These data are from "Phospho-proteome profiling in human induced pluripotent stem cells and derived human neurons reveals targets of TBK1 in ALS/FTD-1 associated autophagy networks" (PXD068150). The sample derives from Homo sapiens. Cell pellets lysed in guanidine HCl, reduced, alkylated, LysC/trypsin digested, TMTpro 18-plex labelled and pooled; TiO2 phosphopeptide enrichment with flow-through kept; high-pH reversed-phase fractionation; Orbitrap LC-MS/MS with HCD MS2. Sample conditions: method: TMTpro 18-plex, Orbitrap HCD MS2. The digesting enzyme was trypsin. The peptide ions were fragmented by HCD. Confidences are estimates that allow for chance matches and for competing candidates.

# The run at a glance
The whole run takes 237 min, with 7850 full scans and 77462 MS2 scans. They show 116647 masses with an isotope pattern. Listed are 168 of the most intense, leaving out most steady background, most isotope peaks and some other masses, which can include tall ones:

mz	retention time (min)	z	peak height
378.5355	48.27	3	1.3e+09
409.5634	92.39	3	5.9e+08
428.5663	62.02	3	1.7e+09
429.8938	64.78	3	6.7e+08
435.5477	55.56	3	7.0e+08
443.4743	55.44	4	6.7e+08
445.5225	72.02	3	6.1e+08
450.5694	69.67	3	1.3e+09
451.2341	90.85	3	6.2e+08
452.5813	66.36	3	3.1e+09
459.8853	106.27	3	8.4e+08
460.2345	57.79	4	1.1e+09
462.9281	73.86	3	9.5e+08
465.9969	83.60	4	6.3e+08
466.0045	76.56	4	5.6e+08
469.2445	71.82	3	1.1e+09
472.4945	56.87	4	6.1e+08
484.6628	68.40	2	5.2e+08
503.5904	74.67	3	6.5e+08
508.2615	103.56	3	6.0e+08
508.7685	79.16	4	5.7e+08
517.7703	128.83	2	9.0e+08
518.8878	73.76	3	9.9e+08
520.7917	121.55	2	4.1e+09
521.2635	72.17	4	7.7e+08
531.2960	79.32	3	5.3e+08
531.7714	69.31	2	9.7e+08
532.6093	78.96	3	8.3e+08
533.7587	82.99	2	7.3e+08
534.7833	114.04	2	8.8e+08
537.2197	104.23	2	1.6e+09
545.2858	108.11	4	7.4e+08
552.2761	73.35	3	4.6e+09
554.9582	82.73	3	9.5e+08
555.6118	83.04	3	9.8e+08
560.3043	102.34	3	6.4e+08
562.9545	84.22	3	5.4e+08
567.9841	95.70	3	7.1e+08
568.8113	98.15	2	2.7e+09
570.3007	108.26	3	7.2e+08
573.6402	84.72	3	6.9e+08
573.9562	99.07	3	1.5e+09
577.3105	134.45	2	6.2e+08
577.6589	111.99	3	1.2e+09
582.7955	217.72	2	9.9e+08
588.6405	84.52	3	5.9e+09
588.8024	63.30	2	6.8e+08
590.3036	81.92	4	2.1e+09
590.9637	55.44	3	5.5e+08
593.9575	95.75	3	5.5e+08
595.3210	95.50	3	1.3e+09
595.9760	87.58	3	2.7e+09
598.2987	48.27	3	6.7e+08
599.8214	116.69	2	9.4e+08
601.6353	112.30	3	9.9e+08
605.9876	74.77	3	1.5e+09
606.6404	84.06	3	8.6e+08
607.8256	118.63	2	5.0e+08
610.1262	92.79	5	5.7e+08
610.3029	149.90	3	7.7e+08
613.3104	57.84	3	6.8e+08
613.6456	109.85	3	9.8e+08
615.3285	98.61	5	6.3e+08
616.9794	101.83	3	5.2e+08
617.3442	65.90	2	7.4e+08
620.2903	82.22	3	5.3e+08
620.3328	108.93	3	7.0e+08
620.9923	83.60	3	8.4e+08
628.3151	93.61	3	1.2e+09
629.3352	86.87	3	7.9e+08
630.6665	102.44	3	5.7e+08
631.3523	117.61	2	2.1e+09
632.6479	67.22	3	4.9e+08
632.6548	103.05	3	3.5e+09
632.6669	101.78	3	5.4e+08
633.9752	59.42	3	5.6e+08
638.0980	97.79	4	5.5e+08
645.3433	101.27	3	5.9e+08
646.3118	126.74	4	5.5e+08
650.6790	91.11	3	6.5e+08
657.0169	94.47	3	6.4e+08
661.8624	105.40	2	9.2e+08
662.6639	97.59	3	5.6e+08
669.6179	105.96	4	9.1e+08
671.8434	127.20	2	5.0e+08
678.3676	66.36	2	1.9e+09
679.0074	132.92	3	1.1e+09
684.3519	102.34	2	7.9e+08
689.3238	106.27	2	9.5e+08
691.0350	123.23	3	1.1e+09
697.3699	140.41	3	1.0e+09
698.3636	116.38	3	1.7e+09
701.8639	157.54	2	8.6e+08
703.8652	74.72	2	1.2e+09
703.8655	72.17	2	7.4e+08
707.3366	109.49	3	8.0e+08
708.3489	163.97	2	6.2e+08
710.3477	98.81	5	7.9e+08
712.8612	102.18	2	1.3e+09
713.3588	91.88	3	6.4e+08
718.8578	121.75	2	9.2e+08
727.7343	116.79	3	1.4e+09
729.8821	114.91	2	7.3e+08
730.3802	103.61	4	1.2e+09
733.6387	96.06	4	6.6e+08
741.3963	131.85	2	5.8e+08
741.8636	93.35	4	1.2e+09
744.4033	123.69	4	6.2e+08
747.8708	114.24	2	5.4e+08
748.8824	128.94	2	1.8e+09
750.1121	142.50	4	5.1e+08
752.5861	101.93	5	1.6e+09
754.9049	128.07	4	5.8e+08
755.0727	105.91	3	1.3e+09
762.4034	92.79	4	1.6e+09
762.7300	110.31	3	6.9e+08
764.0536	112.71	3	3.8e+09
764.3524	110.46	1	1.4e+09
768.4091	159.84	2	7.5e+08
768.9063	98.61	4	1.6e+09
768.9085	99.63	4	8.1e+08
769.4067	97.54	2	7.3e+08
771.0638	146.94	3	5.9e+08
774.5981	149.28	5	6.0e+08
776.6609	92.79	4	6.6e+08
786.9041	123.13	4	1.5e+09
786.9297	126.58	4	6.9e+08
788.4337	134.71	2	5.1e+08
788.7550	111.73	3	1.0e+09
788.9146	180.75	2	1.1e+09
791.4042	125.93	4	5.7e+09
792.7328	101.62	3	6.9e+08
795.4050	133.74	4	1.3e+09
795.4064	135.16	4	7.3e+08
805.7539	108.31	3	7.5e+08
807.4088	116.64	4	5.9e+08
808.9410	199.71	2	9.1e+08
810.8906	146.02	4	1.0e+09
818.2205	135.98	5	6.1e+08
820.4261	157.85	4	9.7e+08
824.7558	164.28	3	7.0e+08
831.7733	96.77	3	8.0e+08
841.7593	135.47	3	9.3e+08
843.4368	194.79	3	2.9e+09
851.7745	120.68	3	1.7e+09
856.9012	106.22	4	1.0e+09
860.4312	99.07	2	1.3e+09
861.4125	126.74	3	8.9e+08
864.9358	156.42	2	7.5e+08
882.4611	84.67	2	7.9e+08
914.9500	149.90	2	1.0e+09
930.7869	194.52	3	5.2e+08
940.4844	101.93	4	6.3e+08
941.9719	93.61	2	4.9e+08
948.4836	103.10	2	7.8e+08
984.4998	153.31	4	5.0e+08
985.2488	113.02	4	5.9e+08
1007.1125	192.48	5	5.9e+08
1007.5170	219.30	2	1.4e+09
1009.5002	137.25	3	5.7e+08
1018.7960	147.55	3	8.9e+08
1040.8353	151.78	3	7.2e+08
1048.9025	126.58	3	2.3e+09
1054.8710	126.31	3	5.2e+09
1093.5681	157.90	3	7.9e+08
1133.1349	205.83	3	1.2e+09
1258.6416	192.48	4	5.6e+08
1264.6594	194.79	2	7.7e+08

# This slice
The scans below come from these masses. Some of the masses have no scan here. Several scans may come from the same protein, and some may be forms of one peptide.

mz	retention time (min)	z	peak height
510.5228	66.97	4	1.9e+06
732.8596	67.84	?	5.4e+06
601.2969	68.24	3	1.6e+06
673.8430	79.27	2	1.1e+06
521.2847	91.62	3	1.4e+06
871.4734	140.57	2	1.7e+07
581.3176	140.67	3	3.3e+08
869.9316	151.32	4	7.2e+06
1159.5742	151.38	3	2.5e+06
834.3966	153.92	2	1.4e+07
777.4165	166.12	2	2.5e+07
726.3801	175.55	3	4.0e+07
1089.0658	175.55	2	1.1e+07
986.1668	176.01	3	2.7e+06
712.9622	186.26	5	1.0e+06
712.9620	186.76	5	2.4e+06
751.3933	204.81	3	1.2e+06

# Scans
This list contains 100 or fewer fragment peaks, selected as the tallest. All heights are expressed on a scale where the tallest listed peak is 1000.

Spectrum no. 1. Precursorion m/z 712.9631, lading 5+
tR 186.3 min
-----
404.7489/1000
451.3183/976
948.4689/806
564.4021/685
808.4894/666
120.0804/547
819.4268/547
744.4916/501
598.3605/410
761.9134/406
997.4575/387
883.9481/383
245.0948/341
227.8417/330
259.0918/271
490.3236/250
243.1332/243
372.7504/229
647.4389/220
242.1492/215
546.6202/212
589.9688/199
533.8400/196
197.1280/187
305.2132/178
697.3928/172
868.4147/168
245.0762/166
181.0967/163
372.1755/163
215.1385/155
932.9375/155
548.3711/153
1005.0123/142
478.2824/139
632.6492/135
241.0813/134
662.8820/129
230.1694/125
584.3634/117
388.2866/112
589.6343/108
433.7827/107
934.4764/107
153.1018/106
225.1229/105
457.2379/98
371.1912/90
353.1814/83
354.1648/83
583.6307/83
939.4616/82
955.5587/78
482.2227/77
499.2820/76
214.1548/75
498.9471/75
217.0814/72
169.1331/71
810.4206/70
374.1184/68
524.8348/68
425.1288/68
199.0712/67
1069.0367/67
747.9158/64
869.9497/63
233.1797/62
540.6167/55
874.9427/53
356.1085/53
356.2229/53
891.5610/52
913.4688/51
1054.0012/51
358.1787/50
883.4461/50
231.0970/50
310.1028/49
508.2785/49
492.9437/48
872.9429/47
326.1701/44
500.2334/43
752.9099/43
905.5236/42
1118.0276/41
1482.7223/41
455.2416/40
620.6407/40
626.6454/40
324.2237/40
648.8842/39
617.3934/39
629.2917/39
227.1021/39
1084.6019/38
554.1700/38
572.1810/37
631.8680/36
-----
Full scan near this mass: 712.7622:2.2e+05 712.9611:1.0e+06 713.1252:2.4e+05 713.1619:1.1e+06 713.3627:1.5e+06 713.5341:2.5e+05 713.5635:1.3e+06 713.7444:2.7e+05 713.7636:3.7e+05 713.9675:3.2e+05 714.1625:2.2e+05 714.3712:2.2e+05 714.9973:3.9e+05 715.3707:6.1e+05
Peptide call: [TMTpro]-K[TMTpro]ELSEES[Phospho]EDEELQLEEFPM[Oxidation]LK[TMTpro]
Conf.: near certain, 99%
Identified fragments:
immonium F	120.0804
internal-SE-H2O	199.0712
internal-LQ-CO	214.1548
internal-EL-CO	215.1385
internal-SE	217.0814
internal-EL-H2O	225.1229
internal-EE-CO	231.0970
internal-EE-H2O	241.0813
internal-LQ	242.1492
internal-EL	243.1332
internal-ED	245.0762
internal-PM[Oxidation]	245.0948
internal-EE	259.0918
whole tag	305.2132
y3-CH4SO++	324.2237
internal-ELQ-H2O	353.1814
internal-EEL-H2O	354.1648
internal-EDE-H2O	356.1085
y3++	356.2229
internal-PM[Oxidation]L	358.1787
internal-ELQ	371.1912
internal-EEL	372.1755
y4-CH4SO++	372.7504
internal-EDE	374.1184
y4++	404.7489
b2++	433.7827
y1	451.3183
y5++	478.2824
b3++	490.3236
internal-EELQ	500.2334
b4-H2O++	524.8348
b4++	533.8400
y2	564.4021
b5++	598.3605
y3-CH4SO	647.4389
b6++	662.8820
b7-H3PO4++	697.3928
y4-CH4SO	744.4916
b8-H3PO4++	761.9134
y4	808.4894
b9-H3PO4++	819.4268
b9++	868.4147
b10-H3PO4++	883.9481
y5-CH4SO	891.5610
b10++	932.9375
b11-H3PO4++	948.4689
y5	955.5587
b11++	997.4575
b12-H3PO4++	1005.0123
b12++	1054.0012
b13-H3PO4++	1069.0367
y6	1084.6019
b13++	1118.0276

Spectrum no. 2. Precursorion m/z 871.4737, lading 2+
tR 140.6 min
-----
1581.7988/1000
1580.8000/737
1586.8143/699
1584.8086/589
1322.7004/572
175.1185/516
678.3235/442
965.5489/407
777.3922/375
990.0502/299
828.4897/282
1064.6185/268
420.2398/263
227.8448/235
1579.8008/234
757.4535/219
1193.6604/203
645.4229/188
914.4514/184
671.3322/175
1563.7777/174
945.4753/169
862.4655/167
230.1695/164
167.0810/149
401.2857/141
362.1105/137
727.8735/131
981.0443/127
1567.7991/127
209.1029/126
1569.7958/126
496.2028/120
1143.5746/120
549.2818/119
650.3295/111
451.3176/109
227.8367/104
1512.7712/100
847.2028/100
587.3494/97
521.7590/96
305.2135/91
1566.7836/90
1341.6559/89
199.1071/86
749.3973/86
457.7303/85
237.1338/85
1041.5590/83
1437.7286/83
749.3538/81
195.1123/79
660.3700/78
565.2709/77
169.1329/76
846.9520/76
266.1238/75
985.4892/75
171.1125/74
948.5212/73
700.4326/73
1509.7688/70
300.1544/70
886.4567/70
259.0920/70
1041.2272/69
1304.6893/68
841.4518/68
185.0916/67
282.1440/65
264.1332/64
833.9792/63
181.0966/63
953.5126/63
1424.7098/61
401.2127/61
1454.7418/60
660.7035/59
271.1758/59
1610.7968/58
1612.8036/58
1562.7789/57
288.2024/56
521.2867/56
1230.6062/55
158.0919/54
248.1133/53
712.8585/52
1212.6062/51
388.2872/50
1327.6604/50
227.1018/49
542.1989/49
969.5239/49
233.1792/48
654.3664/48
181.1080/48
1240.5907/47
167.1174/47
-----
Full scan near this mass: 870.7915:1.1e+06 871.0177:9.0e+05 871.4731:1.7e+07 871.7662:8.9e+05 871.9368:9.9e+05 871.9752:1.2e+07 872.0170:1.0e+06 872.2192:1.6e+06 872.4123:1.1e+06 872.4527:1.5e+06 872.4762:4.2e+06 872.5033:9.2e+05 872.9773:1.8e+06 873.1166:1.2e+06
Peptide call: [TMTpro]-DEEVHAGLGELLR
Conf.: near certain, 99%
Identified fragments:
y1-NH3	158.0919
y1	175.1185
internal-HAG	266.1238
y2-NH3	271.1758
internal-LGE-H2O	282.1440
y2	288.2024
internal-LGE	300.1544
whole tag	305.2135
y3	401.2857
b1	420.2398
a2	521.2867
b7++	521.7590
b2	549.2818
y5	587.3494
a3	650.3295
b10++	671.3322
b3	678.3235
y6	700.4326
b11++	727.8735
a4	749.3973
y7	757.4535
b4	777.3922
y8	828.4897
precursor-H2O++	862.4655
a5	886.4567
b5	914.4514
y9-NH3	948.5212
y9	965.5489
b6	985.4892
y10	1064.6185
y11	1193.6604
b9	1212.6062
y12-H2O	1304.6893
y12	1322.7004
b10	1341.6559
b11	1454.7418

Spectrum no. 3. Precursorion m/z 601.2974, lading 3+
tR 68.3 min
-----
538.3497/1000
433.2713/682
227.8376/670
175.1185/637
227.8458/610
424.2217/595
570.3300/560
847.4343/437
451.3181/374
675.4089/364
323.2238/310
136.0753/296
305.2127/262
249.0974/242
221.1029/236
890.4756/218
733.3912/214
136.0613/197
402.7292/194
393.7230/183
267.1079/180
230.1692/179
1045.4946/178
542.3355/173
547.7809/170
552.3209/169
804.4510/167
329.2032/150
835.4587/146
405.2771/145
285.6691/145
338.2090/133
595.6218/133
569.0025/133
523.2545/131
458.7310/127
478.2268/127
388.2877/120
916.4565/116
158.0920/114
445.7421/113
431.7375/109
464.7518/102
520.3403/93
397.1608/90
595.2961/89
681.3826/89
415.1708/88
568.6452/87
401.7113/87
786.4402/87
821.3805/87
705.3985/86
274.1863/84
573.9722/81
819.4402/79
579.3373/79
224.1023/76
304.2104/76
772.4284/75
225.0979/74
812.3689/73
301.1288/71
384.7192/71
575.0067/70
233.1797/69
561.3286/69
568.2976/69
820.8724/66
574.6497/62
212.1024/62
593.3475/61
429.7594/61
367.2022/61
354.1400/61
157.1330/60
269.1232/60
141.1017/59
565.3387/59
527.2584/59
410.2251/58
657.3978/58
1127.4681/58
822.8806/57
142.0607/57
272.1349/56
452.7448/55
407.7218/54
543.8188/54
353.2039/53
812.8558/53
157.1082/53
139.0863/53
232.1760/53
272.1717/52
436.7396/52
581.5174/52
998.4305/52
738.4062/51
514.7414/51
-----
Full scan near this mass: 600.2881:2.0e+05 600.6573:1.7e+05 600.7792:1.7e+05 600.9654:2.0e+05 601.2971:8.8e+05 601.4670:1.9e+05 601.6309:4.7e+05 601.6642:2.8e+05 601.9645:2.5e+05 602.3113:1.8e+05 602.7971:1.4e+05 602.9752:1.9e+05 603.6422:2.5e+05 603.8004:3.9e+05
Peptide call: [TMTpro]-QHYNC[Trioxidation]EHSK[TMTpro]
Conf.: very likely, 90%
Identified fragments:
immonium Y	136.0753
internal-HS	225.0979
internal-EH-H2O	249.0974
internal-EH	267.1079
b2++	285.6691
internal-HY	301.1288
whole tag	305.2127
y3-H2O++	329.2032
y3++	338.2090
internal-EHS	354.1400
b3++	367.2022
y4-H2O++	393.7230
y4++	402.7292
a1	405.2771
internal-HYN	415.1708
b4++	424.2217
b1	433.2713
y1	451.3181
y5++	478.2268
y2-H2O	520.3403
y2	538.3497
a2	542.3355
b2-H2O	552.3209
b2	570.3300
precursor-H2O+++	595.2961
precursor-NH3+++	595.6218
y3-H2O	657.3978
y3	675.4089
a3	705.3985
b3	733.3912
y4-H2O	786.4402
y4	804.4510
a4	819.4402
b4	847.4343
b5	998.4305
b6	1127.4681

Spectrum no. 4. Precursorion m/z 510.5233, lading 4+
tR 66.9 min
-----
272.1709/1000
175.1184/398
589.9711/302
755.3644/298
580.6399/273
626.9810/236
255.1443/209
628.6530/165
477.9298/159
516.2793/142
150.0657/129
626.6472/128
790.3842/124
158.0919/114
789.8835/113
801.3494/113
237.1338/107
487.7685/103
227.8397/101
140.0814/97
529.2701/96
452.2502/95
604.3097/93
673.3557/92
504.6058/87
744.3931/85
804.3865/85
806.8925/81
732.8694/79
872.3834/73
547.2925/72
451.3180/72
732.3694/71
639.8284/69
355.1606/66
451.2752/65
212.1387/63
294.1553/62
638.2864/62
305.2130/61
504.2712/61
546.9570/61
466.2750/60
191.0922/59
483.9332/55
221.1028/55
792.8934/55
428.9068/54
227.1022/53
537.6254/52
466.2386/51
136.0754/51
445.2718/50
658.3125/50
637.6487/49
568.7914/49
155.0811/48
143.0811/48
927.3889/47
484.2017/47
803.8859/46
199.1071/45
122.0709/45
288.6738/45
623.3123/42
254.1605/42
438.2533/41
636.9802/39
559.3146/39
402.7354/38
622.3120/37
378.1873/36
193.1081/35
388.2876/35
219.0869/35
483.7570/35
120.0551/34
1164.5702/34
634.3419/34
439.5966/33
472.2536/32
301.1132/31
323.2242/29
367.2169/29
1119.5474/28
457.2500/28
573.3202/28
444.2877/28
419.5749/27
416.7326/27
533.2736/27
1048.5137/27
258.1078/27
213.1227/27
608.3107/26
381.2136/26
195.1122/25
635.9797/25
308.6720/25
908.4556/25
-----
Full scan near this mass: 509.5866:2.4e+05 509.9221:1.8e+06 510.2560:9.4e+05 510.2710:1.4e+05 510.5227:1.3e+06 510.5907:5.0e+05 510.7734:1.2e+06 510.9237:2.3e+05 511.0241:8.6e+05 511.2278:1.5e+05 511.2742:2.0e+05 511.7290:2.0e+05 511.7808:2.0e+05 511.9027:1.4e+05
Peptide call: [TMTpro]-RDGGAAAAGPRPEQEPR
Conf.: near certain, 99%
Identified fragments:
internal-AA	143.0811
internal-GP	155.0811
y1-NH3	158.0919
y1	175.1184
internal-PE-CO	199.1071
internal-PE	227.1022
y2-H2O	254.1605
y2-NH3	255.1443
internal-EQ	258.1078
y2	272.1709
b2++	288.6738
internal-DGGA	301.1132
whole tag	305.2130
b3-NH3++	308.6720
internal-PEQ	355.1606
y6++	378.1873
b5++	381.2136
b6++	416.7326
b11+++	428.9068
b7++	452.2502
internal-PEQE	484.2017
b8++	487.7685
b13+++	504.2712
b13+++ iso1	504.6058
b9++	516.2793
y4	529.2701
y9++	533.2736
b14+++	546.9570
b14+++ iso1	547.2925
b2-NH3	559.3146
y10++	568.7914
b15+++	589.9711
y11++	604.3097
internal-PRPEQ	608.3107
b11-NH3++	634.3419
y12++	639.8284
y5	658.3125
b4-NH3	673.3557
y15++	732.3694
y15++ iso1	732.8694
b5-NH3	744.3931
y6	755.3644
y16++	789.8835
y16++ iso1	790.3842
y9-NH3	1048.5137
y10-NH3	1119.5474

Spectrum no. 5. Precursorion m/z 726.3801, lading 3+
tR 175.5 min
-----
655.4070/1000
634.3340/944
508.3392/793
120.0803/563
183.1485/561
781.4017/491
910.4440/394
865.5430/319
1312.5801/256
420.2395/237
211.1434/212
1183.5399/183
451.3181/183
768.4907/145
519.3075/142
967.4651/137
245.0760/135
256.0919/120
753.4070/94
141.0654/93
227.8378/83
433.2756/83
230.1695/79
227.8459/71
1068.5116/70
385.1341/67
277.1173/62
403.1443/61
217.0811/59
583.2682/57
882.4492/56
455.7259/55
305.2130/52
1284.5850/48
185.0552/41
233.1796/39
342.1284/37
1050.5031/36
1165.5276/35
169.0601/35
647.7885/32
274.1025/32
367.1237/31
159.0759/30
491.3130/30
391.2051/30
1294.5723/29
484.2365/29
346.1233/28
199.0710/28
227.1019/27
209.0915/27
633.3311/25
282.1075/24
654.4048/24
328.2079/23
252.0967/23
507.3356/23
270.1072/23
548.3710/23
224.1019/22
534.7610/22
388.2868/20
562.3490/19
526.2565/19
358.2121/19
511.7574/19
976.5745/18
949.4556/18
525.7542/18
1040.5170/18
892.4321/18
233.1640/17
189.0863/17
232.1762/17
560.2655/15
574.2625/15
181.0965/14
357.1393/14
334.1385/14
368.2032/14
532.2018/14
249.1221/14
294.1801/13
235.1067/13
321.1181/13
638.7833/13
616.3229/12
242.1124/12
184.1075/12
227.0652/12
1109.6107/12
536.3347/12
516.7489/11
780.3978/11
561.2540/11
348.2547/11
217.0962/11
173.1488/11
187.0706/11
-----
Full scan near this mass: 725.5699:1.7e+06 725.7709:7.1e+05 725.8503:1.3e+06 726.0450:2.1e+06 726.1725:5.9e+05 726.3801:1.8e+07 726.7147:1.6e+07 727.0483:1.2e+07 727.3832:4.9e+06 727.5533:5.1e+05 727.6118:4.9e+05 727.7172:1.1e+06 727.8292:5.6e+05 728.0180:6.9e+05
Peptide call: [TMTpro]-DVDFEGTDEPIFGK[TMTpro]
Conf.: near certain, 99%
Identified fragments:
immonium F	120.0803
internal-GT-H2O	141.0654
internal-GT	159.0759
internal-EG-H2O	169.0601
internal-PI-CO	183.1485
internal-EG	187.0706
internal-TD-CO	189.0863
internal-TD-H2O	199.0710
internal-EP-H2O	209.0915
internal-PI	211.1434
internal-TD	217.0811
internal-DE-H2O	227.0652
internal-EP	227.1019
internal-DE	245.0760
internal-FE-CO	249.1221
internal-GTD-H2O	256.0919
internal-GTD	274.1025
internal-FE	277.1173
whole tag	305.2130
y3++	328.2079
internal-FEG	334.1385
internal-DEP	342.1284
internal-TDE	346.1233
internal-PIF	358.2121
internal-EGTD	403.1443
b1	420.2395
y5++	433.2756
y1	451.3181
a2	491.3130
y2	508.3392
b2	519.3075
b3-H2O	616.3229
b3	634.3340
y3	655.4070
a4	753.4070
y4	768.4907
b4	781.4017
y5	865.5430
a5	882.4492
b5-H2O	892.4321
b5	910.4440
b6-H2O	949.4556
b6	967.4651
y6-H2O	976.5745
a7	1040.5170
b7-H2O	1050.5031
b7	1068.5116
y7	1109.6107
b8-H2O	1165.5276
b8	1183.5399
a9	1284.5850
b9-H2O	1294.5723
b9	1312.5801

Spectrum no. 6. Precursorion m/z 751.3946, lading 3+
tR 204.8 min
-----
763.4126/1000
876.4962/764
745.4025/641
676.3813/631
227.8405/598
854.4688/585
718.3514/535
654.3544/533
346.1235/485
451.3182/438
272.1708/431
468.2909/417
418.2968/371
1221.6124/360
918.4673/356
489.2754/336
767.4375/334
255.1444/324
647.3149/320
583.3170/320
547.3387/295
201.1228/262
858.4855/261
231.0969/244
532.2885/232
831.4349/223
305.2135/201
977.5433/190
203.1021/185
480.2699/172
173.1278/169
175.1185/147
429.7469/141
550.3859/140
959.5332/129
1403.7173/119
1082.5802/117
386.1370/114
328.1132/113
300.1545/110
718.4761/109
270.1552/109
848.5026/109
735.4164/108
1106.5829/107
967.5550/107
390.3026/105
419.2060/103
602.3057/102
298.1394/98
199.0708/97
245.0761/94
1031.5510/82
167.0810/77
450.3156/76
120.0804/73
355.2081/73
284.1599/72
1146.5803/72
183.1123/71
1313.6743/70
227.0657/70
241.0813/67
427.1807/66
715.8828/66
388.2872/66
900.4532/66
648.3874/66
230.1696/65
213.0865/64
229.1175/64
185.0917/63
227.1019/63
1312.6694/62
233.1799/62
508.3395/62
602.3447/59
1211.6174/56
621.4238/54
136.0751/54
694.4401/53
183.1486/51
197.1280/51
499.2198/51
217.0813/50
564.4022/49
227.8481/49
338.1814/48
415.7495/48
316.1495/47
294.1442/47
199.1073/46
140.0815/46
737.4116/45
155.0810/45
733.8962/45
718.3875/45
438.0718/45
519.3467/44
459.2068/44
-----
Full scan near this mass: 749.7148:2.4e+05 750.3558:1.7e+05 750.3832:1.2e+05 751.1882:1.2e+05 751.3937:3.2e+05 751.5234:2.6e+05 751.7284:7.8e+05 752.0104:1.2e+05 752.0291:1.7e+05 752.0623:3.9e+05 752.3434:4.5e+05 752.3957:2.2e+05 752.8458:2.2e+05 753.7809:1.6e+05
Peptide call: [TMTpro]-IEESITEDLSLADLM[Oxidation]PR
Conf.: near certain, 99%
Identified fragments:
internal-SI-CO	173.1278
y1	175.1185
internal-SI-H2O	183.1123
internal-ES-H2O	199.0708
internal-SI	201.1228
internal-TE-CO	203.1021
internal-TE-H2O	213.0865
internal-ES	217.0813
internal-ED-H2O	227.0657
internal-DL	229.1175
internal-TE	231.0969
internal-ED	245.0761
y2-NH3	255.1444
y2	272.1708
internal-DLS-H2O	298.1394
internal-LAD	300.1545
whole tag	305.2135
internal-DLS	316.1495
internal-EES-H2O	328.1132
internal-EES	346.1235
y3-CH4SO	355.2081
a1	390.3026
b1	418.2968
y3	419.2060
internal-EESI	459.2068
y4-CH4SO	468.2909
a2	519.3467
y4	532.2885
b2	547.3387
y5-CH4SO	583.3170
y5	647.3149
a3	648.3874
y6-CH4SO	654.3544
b3	676.3813
y6	718.3514
a4	735.4164
b4	763.4126
y7-CH4SO	767.4375
y7	831.4349
a5	848.5026
y8-CH4SO	854.4688
b5-H2O	858.4855
b5	876.4962
y8-H2O	900.4532
y8	918.4673
b6-H2O	959.5332
y9-CH4SO	967.5550
b6	977.5433
y9	1031.5510
y10-CH4SO	1082.5802
b7	1106.5829
y10	1146.5803
y11-CH4SO	1211.6174
b8	1221.6124
y12-CH4SO	1312.6694
y12-CH4SO iso1	1313.6743
b10-H2O	1403.7173

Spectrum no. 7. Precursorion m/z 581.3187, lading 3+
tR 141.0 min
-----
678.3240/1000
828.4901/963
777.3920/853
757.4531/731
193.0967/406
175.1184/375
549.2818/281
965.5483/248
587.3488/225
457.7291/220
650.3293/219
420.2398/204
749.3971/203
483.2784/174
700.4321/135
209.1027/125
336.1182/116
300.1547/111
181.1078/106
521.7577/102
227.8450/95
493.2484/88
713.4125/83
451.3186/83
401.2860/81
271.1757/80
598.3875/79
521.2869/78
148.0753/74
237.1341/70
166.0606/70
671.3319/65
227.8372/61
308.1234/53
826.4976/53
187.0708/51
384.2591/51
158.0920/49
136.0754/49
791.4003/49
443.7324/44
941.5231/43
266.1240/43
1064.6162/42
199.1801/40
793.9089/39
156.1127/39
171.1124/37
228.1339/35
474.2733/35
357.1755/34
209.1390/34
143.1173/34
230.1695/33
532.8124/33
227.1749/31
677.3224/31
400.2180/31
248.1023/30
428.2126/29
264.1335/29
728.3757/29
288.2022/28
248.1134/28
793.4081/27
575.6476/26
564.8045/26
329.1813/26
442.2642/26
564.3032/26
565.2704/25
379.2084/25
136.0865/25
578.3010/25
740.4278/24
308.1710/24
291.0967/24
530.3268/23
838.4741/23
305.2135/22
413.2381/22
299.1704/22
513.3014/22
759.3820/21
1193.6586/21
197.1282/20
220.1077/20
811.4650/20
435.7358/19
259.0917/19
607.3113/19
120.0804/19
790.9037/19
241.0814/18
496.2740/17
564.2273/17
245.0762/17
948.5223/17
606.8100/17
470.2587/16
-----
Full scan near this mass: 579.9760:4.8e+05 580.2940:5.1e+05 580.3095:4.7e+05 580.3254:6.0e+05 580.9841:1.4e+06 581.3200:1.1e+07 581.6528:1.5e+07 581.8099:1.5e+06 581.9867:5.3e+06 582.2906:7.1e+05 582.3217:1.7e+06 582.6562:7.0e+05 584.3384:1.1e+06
Same neutral mass as scan 2, in a different charge state and at about the same time. Recurring here: scan 2's y3, y5, y6, y7, y8, y9, y10 and y11.
Peptide call: [TMTpro]-DEEVHAGLGELLR
Conf.: near certain, 99%
Identified fragments:
internal-GL-CO	143.1173
y1-NH3	158.0920
internal-GL	171.1124
y1	175.1184
internal-HA-CO	181.1078
internal-GE	187.0708
internal-LL-CO	199.1801
internal-HA	209.1027
internal-VH-CO	209.1390
internal-LL	227.1749
internal-GLG	228.1339
internal-VH	237.1341
internal-EE-H2O	241.0814
internal-EE	259.0917
internal-HAG	266.1240
y2-NH3	271.1757
y2	288.2022
internal-AGLG	299.1704
internal-LGE	300.1547
whole tag	305.2135
internal-VHA	308.1710
internal-GLGE	357.1755
internal-HAGL	379.2084
y3-NH3	384.2591
y3	401.2860
internal-LGEL	413.2381
b1	420.2398
b5++	457.7291
y9-H2O++	474.2733
y9++	483.2784
b6++	493.2484
y4-NH3	513.3014
a2	521.2869
b7++	521.7577
y4	530.3268
y10++	532.8124
b2	549.2818
b8++	578.3010
y5	587.3488
b9++	606.8100
b9++ iso1	607.3113
a3	650.3293
b10++	671.3319
b3	678.3240
y6	700.4321
y7-NH3	740.4278
a4	749.3971
y7	757.4531
b4-H2O	759.3820
b4	777.3920
y8-NH3	811.4650
y8	828.4901
y9-NH3	948.5223
y9	965.5483
y10	1064.6162
y11	1193.6586

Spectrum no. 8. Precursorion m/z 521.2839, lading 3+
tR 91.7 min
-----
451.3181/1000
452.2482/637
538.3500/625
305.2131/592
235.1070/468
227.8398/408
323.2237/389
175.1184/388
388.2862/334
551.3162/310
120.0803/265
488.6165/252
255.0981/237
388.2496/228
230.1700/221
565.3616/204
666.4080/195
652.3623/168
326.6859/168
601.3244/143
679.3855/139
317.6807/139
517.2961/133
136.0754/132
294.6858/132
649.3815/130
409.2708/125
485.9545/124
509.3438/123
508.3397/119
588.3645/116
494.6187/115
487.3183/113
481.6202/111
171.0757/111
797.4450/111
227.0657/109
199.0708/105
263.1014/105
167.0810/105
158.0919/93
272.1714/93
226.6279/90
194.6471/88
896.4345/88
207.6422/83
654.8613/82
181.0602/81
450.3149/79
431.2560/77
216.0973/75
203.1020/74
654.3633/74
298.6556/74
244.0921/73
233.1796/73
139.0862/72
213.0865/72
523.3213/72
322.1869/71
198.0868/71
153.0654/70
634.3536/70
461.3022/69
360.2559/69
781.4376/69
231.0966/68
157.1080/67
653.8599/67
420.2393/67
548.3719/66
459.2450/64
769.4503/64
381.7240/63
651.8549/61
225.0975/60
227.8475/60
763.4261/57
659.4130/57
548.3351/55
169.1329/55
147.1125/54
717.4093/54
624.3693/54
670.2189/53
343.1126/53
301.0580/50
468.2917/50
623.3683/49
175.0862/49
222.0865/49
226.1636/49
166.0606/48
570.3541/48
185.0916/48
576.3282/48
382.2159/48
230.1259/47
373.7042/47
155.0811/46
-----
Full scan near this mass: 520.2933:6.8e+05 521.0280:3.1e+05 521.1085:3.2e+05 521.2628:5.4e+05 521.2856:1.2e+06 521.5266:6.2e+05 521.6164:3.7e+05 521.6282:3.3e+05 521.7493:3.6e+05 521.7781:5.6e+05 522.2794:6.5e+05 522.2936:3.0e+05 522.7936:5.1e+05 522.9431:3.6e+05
Peptide call: [TMTpro]-M[Oxidation]VTEDQSK[TMTpro]
Conf.: near certain, 99%
Identified fragments:
y1++	226.1636
whole tag	305.2131
y4-H2O++	382.2159
y1	451.3181
b1	452.2482
b2-CH4SO	487.3183
a2	523.3213
y2	538.3500
b2	551.3162
b3-CH4SO	588.3645
a3	624.3693
b3-H2O	634.3536
y3-NH3	649.3815
b3	652.3623
y3	666.4080
b4-CH4SO	717.4093
y4-H2O	763.4261
y4	781.4376
b5	896.4345

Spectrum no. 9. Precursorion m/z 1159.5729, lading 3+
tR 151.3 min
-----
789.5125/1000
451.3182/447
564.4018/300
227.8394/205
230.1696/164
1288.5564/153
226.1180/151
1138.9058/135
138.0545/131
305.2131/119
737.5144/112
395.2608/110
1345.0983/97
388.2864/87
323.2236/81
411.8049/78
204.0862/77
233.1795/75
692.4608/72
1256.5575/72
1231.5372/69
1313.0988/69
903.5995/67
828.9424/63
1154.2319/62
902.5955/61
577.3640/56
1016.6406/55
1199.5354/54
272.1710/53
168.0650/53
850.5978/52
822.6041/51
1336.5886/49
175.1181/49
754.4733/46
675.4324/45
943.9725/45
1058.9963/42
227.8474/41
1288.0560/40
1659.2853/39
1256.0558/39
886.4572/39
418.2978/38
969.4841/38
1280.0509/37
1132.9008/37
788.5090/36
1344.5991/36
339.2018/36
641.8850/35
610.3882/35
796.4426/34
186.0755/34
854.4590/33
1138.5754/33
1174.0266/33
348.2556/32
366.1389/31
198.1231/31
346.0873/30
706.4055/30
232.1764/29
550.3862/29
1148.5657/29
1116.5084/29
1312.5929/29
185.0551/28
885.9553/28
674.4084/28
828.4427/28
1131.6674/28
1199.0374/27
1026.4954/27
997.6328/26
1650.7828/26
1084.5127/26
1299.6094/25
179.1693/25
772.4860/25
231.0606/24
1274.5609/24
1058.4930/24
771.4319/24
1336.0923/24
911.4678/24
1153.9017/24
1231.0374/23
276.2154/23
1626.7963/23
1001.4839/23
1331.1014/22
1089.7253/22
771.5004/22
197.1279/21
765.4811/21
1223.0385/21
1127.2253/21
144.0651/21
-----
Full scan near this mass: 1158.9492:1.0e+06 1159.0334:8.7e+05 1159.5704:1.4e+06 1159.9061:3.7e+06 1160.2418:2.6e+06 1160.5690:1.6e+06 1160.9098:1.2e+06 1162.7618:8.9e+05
Peptide call: [TMTpro]-K[TMTpro]IM[Oxidation]GVEEEDDDDDDDDNLPQLK[TMTpro]
Conf.: near certain, 99%
Identified fragments:
internal-PQ-CO	198.1231
internal-PQ	226.1180
internal-DD	231.0606
whole tag	305.2131
internal-LPQ	339.2018
internal-DDD	346.0873
y4++	395.2608
y1	451.3182
y2	564.4018
b5++	577.3640
b6++	641.8850
y3-NH3	675.4324
y3	692.4608
b7++	706.4055
b1	737.5144
y4-H2O	771.5004
y4-NH3	772.4860
y4	789.5125
a2	822.6041
b9++	828.4427
b2	850.5978
b10++	885.9553
b10++ iso1	886.4572
y5	902.5955
y5 iso1	903.5995
b3	997.6328
y6	1016.6406
b13++	1058.4930
b13++ iso1	1058.9963
b5-CH4SO	1089.7253
y7	1131.6674
precursor-NH3+++	1153.9017
precursor-NH3+++ iso1	1154.2319
b16++	1231.0374
y19-H2O++	1231.5372
b17++	1288.0560
b18-NH3++	1336.0923
b18-NH3++ iso1	1336.5886
b18++	1344.5991
b18++ iso1	1345.0983

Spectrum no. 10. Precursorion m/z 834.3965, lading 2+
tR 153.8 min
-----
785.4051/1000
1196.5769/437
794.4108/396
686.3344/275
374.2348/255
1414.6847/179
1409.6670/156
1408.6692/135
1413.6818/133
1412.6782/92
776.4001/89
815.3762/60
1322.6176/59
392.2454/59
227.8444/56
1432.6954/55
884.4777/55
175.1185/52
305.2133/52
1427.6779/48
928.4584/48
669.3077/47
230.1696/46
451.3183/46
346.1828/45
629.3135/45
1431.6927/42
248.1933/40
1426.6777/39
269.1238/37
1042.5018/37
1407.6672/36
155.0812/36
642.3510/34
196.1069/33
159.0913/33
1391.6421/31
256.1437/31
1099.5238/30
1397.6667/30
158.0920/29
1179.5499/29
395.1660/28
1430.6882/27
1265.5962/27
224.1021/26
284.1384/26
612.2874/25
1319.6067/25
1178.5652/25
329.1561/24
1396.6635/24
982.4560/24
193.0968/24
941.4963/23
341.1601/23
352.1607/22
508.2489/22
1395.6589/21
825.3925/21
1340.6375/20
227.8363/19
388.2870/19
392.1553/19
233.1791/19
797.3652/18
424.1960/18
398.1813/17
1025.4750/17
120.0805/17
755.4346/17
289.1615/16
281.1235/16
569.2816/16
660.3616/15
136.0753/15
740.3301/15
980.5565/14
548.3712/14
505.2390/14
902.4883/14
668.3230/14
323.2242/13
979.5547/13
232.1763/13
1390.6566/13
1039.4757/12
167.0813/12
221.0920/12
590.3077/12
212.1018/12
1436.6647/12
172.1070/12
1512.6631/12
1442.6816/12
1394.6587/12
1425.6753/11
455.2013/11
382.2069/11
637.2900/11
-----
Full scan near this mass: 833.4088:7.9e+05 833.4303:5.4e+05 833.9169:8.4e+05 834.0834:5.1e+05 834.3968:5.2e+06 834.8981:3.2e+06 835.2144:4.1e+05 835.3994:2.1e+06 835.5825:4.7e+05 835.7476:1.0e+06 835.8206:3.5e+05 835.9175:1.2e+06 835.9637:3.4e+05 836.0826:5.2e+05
Peptide call: [TMTpro]-S[Phospho]PGNLEGPWGGGR
Conf.: near certain, 99%
Identified fragments:
internal-PG	155.0812
y1-NH3	158.0920
immonium W	159.0913
y1	175.1185
internal-PW-CO	256.1437
internal-PGN	269.1238
internal-PW	284.1384
y3	289.1615
whole tag	305.2133
y4-NH3	329.1561
internal-GPW	341.1601
y4	346.1828
internal-PGNL	382.2069
internal-GPWG	398.1813
internal-PWGGG	455.2013
y6-NH3	612.2874
y6	629.3135
b4-H3PO4	642.3510
y7-NH3	669.3077
y7	686.3344
b4	740.3301
b5-H3PO4	755.4346
precursor-H3PO4++	785.4051
y8-H2O	797.3652
y8	815.3762
precursor-H2O++	825.3925
b6-H3PO4	884.4777
y9	928.4584
b7-H3PO4	941.4963
b6	982.4560
y10-NH3	1025.4750
b7	1039.4757
y10	1042.5018
y11	1099.5238
y12-H2O	1178.5652
y12-NH3	1179.5499
y12	1196.5769
b9	1322.6176

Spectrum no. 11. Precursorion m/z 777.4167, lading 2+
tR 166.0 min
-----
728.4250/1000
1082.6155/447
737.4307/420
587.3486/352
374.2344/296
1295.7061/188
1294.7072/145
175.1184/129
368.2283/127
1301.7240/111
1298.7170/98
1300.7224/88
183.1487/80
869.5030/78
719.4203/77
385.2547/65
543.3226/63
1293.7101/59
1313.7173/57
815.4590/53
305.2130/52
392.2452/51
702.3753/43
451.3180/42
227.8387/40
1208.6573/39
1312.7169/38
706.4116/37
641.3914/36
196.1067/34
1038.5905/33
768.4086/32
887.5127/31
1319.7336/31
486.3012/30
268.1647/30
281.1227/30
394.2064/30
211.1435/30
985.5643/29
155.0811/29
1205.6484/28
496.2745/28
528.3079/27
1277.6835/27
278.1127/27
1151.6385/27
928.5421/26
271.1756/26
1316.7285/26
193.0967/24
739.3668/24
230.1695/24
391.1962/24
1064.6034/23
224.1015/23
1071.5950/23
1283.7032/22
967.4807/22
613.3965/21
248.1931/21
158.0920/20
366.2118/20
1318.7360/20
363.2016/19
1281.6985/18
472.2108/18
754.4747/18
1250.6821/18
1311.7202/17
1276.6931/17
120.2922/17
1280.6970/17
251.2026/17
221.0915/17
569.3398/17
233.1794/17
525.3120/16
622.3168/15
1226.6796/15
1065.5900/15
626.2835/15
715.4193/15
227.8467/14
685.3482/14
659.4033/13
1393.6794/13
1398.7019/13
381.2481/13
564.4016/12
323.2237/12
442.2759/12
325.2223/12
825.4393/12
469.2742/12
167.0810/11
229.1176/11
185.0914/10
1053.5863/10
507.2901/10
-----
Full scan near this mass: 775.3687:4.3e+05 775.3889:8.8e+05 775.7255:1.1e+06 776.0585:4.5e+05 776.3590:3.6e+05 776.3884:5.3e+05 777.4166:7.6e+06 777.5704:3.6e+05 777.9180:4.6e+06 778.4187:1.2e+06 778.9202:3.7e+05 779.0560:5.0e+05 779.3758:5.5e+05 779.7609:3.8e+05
Peptide call: [TMTpro]-S[Phospho]PGLLDTTPIR
Conf.: near certain, 99%
Identified fragments:
internal-PG	155.0811
y1-NH3	158.0920
y1	175.1184
internal-PI-CO	183.1487
internal-PI	211.1435
internal-LD	229.1176
internal-PGL	268.1647
y2-NH3	271.1756
whole tag	305.2130
y3-NH3	368.2283
internal-PGLL	381.2481
y3	385.2547
y4-NH3	469.2742
b1	472.2108
y4	486.3012
internal-PGLLD	496.2745
b3-H3PO4	528.3079
y5-H2O	569.3398
y5	587.3486
b3	626.2835
b4-H3PO4	641.3914
y6-NH3	685.3482
y6	702.3753
precursor-H3PO4++	728.4250
b4	739.3668
b5-H3PO4	754.4747
precursor-H2O++	768.4086
y7	815.4590
b6-H3PO4	869.5030
y8	928.5421
b6	967.4807
y9	985.5643
y10-H2O	1064.6034
y10-NH3	1065.5900
b8-H3PO4	1071.5950
y10	1082.6155

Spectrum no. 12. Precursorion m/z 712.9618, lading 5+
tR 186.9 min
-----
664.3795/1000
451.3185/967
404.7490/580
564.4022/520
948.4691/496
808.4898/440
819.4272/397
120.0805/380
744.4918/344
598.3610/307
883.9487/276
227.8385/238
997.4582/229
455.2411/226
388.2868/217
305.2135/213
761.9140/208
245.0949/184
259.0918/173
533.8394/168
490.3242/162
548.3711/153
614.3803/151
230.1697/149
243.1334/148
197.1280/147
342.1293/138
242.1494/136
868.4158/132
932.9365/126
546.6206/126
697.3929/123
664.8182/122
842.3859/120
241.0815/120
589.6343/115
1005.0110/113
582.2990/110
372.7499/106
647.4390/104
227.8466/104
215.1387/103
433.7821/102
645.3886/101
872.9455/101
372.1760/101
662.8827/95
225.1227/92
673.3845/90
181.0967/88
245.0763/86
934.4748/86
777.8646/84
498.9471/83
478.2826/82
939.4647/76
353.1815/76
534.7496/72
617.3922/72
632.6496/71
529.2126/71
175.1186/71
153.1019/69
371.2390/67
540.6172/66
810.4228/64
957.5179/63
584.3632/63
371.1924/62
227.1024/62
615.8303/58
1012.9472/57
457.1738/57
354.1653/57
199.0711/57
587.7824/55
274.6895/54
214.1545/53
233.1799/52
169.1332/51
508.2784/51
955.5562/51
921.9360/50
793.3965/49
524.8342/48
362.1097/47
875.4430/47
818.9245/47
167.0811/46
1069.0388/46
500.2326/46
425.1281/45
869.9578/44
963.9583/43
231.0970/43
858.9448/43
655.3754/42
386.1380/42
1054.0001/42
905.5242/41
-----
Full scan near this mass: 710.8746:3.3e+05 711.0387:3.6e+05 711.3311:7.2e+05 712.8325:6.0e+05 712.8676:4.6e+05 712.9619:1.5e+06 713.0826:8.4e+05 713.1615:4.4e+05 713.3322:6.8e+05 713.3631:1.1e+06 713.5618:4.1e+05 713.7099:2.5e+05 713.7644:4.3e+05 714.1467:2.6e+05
Same precursor as scan 1. Recurring here: that scan's b11++, b12++, y1, y2, y4, y4++, y5 and y5++.
Peptide call: [TMTpro]-K[TMTpro]ELSEES[Phospho]EDEELQLEEFPM[Oxidation]LK[TMTpro]
Conf.: near certain, 98%
Identified fragments:
immonium F	120.0805
internal-LQ-CO	214.1545
internal-EL-CO	215.1387
internal-EL-H2O	225.1227
internal-EE-CO	231.0970
internal-EE-H2O	241.0815
internal-LQ	242.1494
internal-EL	243.1334
internal-ED	245.0763
internal-PM[Oxidation]	245.0949
internal-EE	259.0918
whole tag	305.2135
internal-ELQ-H2O	353.1815
internal-EEL-H2O	354.1653
internal-ELQ	371.1924
internal-EEL	372.1760
y4-CH4SO++	372.7499
y4++	404.7490
b2++	433.7821
y1	451.3185
y5++	478.2826
b3++	490.3242
internal-EELQ	500.2326
b4-H2O++	524.8342
b4++	533.8394
y2	564.4022
b5++	598.3610
y3-CH4SO	647.4390
b6++	662.8827
b7-H3PO4++	697.3929
y4-CH4SO	744.4918
b8-H3PO4++	761.9140
y4	808.4898
b9-H3PO4++	819.4272
b9++	868.4158
b10-H3PO4++	883.9487
b10++	932.9365
b11-H3PO4++	948.4691
y5	955.5562
b11++	997.4582
b12-H3PO4++	1005.0110
b12++	1054.0001
b13-H3PO4++	1069.0388

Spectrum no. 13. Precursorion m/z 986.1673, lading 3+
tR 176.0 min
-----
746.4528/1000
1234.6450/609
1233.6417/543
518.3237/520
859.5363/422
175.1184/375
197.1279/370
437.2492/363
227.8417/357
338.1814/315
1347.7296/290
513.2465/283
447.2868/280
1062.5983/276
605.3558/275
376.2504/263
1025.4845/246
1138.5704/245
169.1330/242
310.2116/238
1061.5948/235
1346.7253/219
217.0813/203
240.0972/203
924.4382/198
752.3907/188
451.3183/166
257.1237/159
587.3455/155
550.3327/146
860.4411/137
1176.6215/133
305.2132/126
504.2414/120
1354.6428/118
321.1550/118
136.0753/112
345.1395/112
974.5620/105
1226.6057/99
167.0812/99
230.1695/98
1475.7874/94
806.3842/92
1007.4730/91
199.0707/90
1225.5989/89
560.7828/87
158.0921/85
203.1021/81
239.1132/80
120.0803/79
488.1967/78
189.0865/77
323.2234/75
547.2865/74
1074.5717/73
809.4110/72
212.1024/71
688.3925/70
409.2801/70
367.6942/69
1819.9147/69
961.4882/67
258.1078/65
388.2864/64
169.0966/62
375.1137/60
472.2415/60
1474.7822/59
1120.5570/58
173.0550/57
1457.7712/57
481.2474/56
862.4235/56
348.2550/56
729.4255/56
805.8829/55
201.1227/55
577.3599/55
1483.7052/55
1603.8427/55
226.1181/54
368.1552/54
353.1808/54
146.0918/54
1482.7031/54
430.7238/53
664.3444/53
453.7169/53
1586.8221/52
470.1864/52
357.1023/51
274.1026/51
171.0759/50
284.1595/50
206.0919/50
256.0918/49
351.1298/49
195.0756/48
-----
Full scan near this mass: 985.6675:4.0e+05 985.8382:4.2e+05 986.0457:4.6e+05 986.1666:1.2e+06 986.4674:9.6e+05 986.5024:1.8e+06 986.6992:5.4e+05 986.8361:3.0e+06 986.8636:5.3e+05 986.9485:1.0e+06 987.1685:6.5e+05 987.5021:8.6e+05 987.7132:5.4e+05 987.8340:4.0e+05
Peptide call: [TMTpro]-AAASM[Oxidation]GDTLSEQQLGDSDIPVIVYR
Conf.: near certain, 99%
Identified fragments:
immonium Y	136.0753
y1-NH3	158.0921
internal-PV-CO	169.1330
internal-GD	173.0550
y1	175.1184
internal-DT-CO	189.0865
internal-PV	197.1279
internal-DT-H2O	199.0707
internal-LS	201.1227
internal-DT	217.0813
internal-EQ-H2O	240.0972
internal-GDT-H2O	256.0918
internal-QQ	257.1237
internal-EQ	258.1078
internal-GDT	274.1026
whole tag	305.2132
internal-IPV	310.2116
y2-NH3	321.1550
y2	338.1814
internal-SEQ	345.1395
a1	348.2550
internal-GDSD	375.1137
b1	376.2504
internal-PVIV	409.2801
y3	437.2492
b2	447.2868
b3	518.3237
y4	550.3327
a4	577.3599
b4-H2O	587.3455
b4	605.3558
b5-CH4SO	688.3925
y6-NH3	729.4255
y6	746.4528
b5	752.3907
b6	809.4110
y7	859.5363
b7-CH4SO	860.4411
b7	924.4382
b8-CH4SO	961.4882
y8	974.5620
b8-H2O	1007.4730
b8	1025.4845
y9	1061.5948
y9 iso1	1062.5983
b9-CH4SO	1074.5717
b9-H2O	1120.5570
b9	1138.5704
y10	1176.6215
b10	1225.5989
b10 iso1	1226.6057
y11	1233.6417
y11 iso1	1234.6450
y12	1346.7253
y12 iso1	1347.7296
b11	1354.6428
y13	1474.7822
y13 iso1	1475.7874
b12	1482.7031
b12 iso1	1483.7052

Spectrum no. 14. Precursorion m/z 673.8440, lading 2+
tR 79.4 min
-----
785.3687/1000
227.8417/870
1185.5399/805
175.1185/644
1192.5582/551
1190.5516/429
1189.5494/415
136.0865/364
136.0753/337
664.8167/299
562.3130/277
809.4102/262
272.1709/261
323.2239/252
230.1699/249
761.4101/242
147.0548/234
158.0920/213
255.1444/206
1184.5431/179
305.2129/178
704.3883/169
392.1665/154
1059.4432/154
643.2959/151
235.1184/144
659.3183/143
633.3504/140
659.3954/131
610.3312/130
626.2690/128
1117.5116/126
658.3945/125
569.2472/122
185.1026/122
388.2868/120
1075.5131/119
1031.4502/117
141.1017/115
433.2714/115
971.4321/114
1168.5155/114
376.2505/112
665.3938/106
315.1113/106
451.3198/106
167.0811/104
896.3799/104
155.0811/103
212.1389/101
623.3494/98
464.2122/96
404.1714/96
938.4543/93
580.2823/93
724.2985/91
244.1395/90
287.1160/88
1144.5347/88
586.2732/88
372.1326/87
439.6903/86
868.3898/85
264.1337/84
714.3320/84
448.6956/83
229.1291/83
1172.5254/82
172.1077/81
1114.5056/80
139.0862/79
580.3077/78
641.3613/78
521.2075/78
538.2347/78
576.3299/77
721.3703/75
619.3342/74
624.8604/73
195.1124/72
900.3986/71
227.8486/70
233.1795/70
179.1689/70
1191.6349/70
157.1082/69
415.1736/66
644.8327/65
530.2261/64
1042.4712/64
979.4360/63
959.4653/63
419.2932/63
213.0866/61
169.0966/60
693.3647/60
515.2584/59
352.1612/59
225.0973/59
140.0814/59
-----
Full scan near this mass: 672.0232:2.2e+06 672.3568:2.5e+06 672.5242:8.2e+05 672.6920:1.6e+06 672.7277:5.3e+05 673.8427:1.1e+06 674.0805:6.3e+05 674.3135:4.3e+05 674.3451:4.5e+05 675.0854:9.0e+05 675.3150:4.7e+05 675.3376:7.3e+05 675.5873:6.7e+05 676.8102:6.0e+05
Peptide call: [TMTpro]-AADAAGPGC[Carbamidomethyl]PR
Conf.: near certain, 99%
Identified fragments:
y1-H2O	157.1082
y1-NH3	158.0920
y1	175.1185
y2-NH3	255.1444
y2	272.1709
whole tag	305.2129
internal-PGC[Carbamidomethyl]	315.1113
internal-GPGC[Carbamidomethyl]	372.1326
b1	376.2505
y3-NH3	415.1736
a2	419.2932
b3	562.3130
y5-NH3	569.2472
y5	586.2732
y6-NH3	626.2690
b4	633.3504
y6	643.2959
b5	704.3883
y7	714.3320
b6	761.4101
y8	785.3687
y9	900.3986
y10	971.4321
b9	1075.5131

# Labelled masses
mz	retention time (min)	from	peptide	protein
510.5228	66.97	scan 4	[TMTpro]-RDGGAAAAGPRPEQEPR	RNF169
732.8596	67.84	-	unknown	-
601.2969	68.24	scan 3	[TMTpro]-QHYNC[Trioxidation]EHSK[TMTpro]	SERPINH1
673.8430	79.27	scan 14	[TMTpro]-AADAAGPGC[Carbamidomethyl]PR	RNF169
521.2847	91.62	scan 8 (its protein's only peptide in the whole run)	[TMTpro]-M[Oxidation]VTEDQSK[TMTpro]	MRPL39 (rests on one peptide)
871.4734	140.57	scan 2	[TMTpro]-DEEVHAGLGELLR	SERPINH1
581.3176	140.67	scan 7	[TMTpro]-DEEVHAGLGELLR	SERPINH1
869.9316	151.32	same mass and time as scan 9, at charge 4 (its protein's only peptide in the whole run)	[TMTpro]-K[TMTpro]IM[Oxidation]GVEEEDDDDDDDDNLPQLK[TMTpro]	ANKRD40 (rests on one peptide)
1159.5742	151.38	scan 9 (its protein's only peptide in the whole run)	[TMTpro]-K[TMTpro]IM[Oxidation]GVEEEDDDDDDDDNLPQLK[TMTpro]	ANKRD40 (rests on one peptide)
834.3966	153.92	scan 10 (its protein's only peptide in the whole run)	[TMTpro]-S[Phospho]PGNLEGPWGGGR	GTPBP6 (rests on one peptide)
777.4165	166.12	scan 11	[TMTpro]-S[Phospho]PGLLDTTPIR	SLX4
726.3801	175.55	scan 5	[TMTpro]-DVDFEGTDEPIFGK[TMTpro]	MTREX
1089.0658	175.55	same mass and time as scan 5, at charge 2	[TMTpro]-DVDFEGTDEPIFGK[TMTpro]	MTREX
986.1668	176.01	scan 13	[TMTpro]-AAASM[Oxidation]GDTLSEQQLGDSDIPVIVYR	ARAP1
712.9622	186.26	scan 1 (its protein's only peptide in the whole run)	[TMTpro]-K[TMTpro]ELSEES[Phospho]EDEELQLEEFPM[Oxidation]LK[TMTpro]	DNAJC2 (rests on one peptide)
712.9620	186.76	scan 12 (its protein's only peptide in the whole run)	[TMTpro]-K[TMTpro]ELSEES[Phospho]EDEELQLEEFPM[Oxidation]LK[TMTpro]	DNAJC2 (rests on one peptide)
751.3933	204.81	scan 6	[TMTpro]-IEESITEDLSLADLM[Oxidation]PR	MTREX

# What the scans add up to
- Scans 2, 3 and 7: 2 peptides of Serpin H1 (SERPINH1, P50454). These scans cover residues 104-116 and 152-160 of its 418 residues.
- Scans 4 and 14: 2 peptides of E3 ubiquitin-protein ligase RNF169 (RNF169, Q8NCN4). These scans cover residues 95-105 and 145-161 of its 708 residues.
- Scans 5 and 6: 2 peptides of Exosome RNA helicase MTR4 (MTREX, P42285). These scans cover residues 65-78 and 82-98 of its 1042 residues.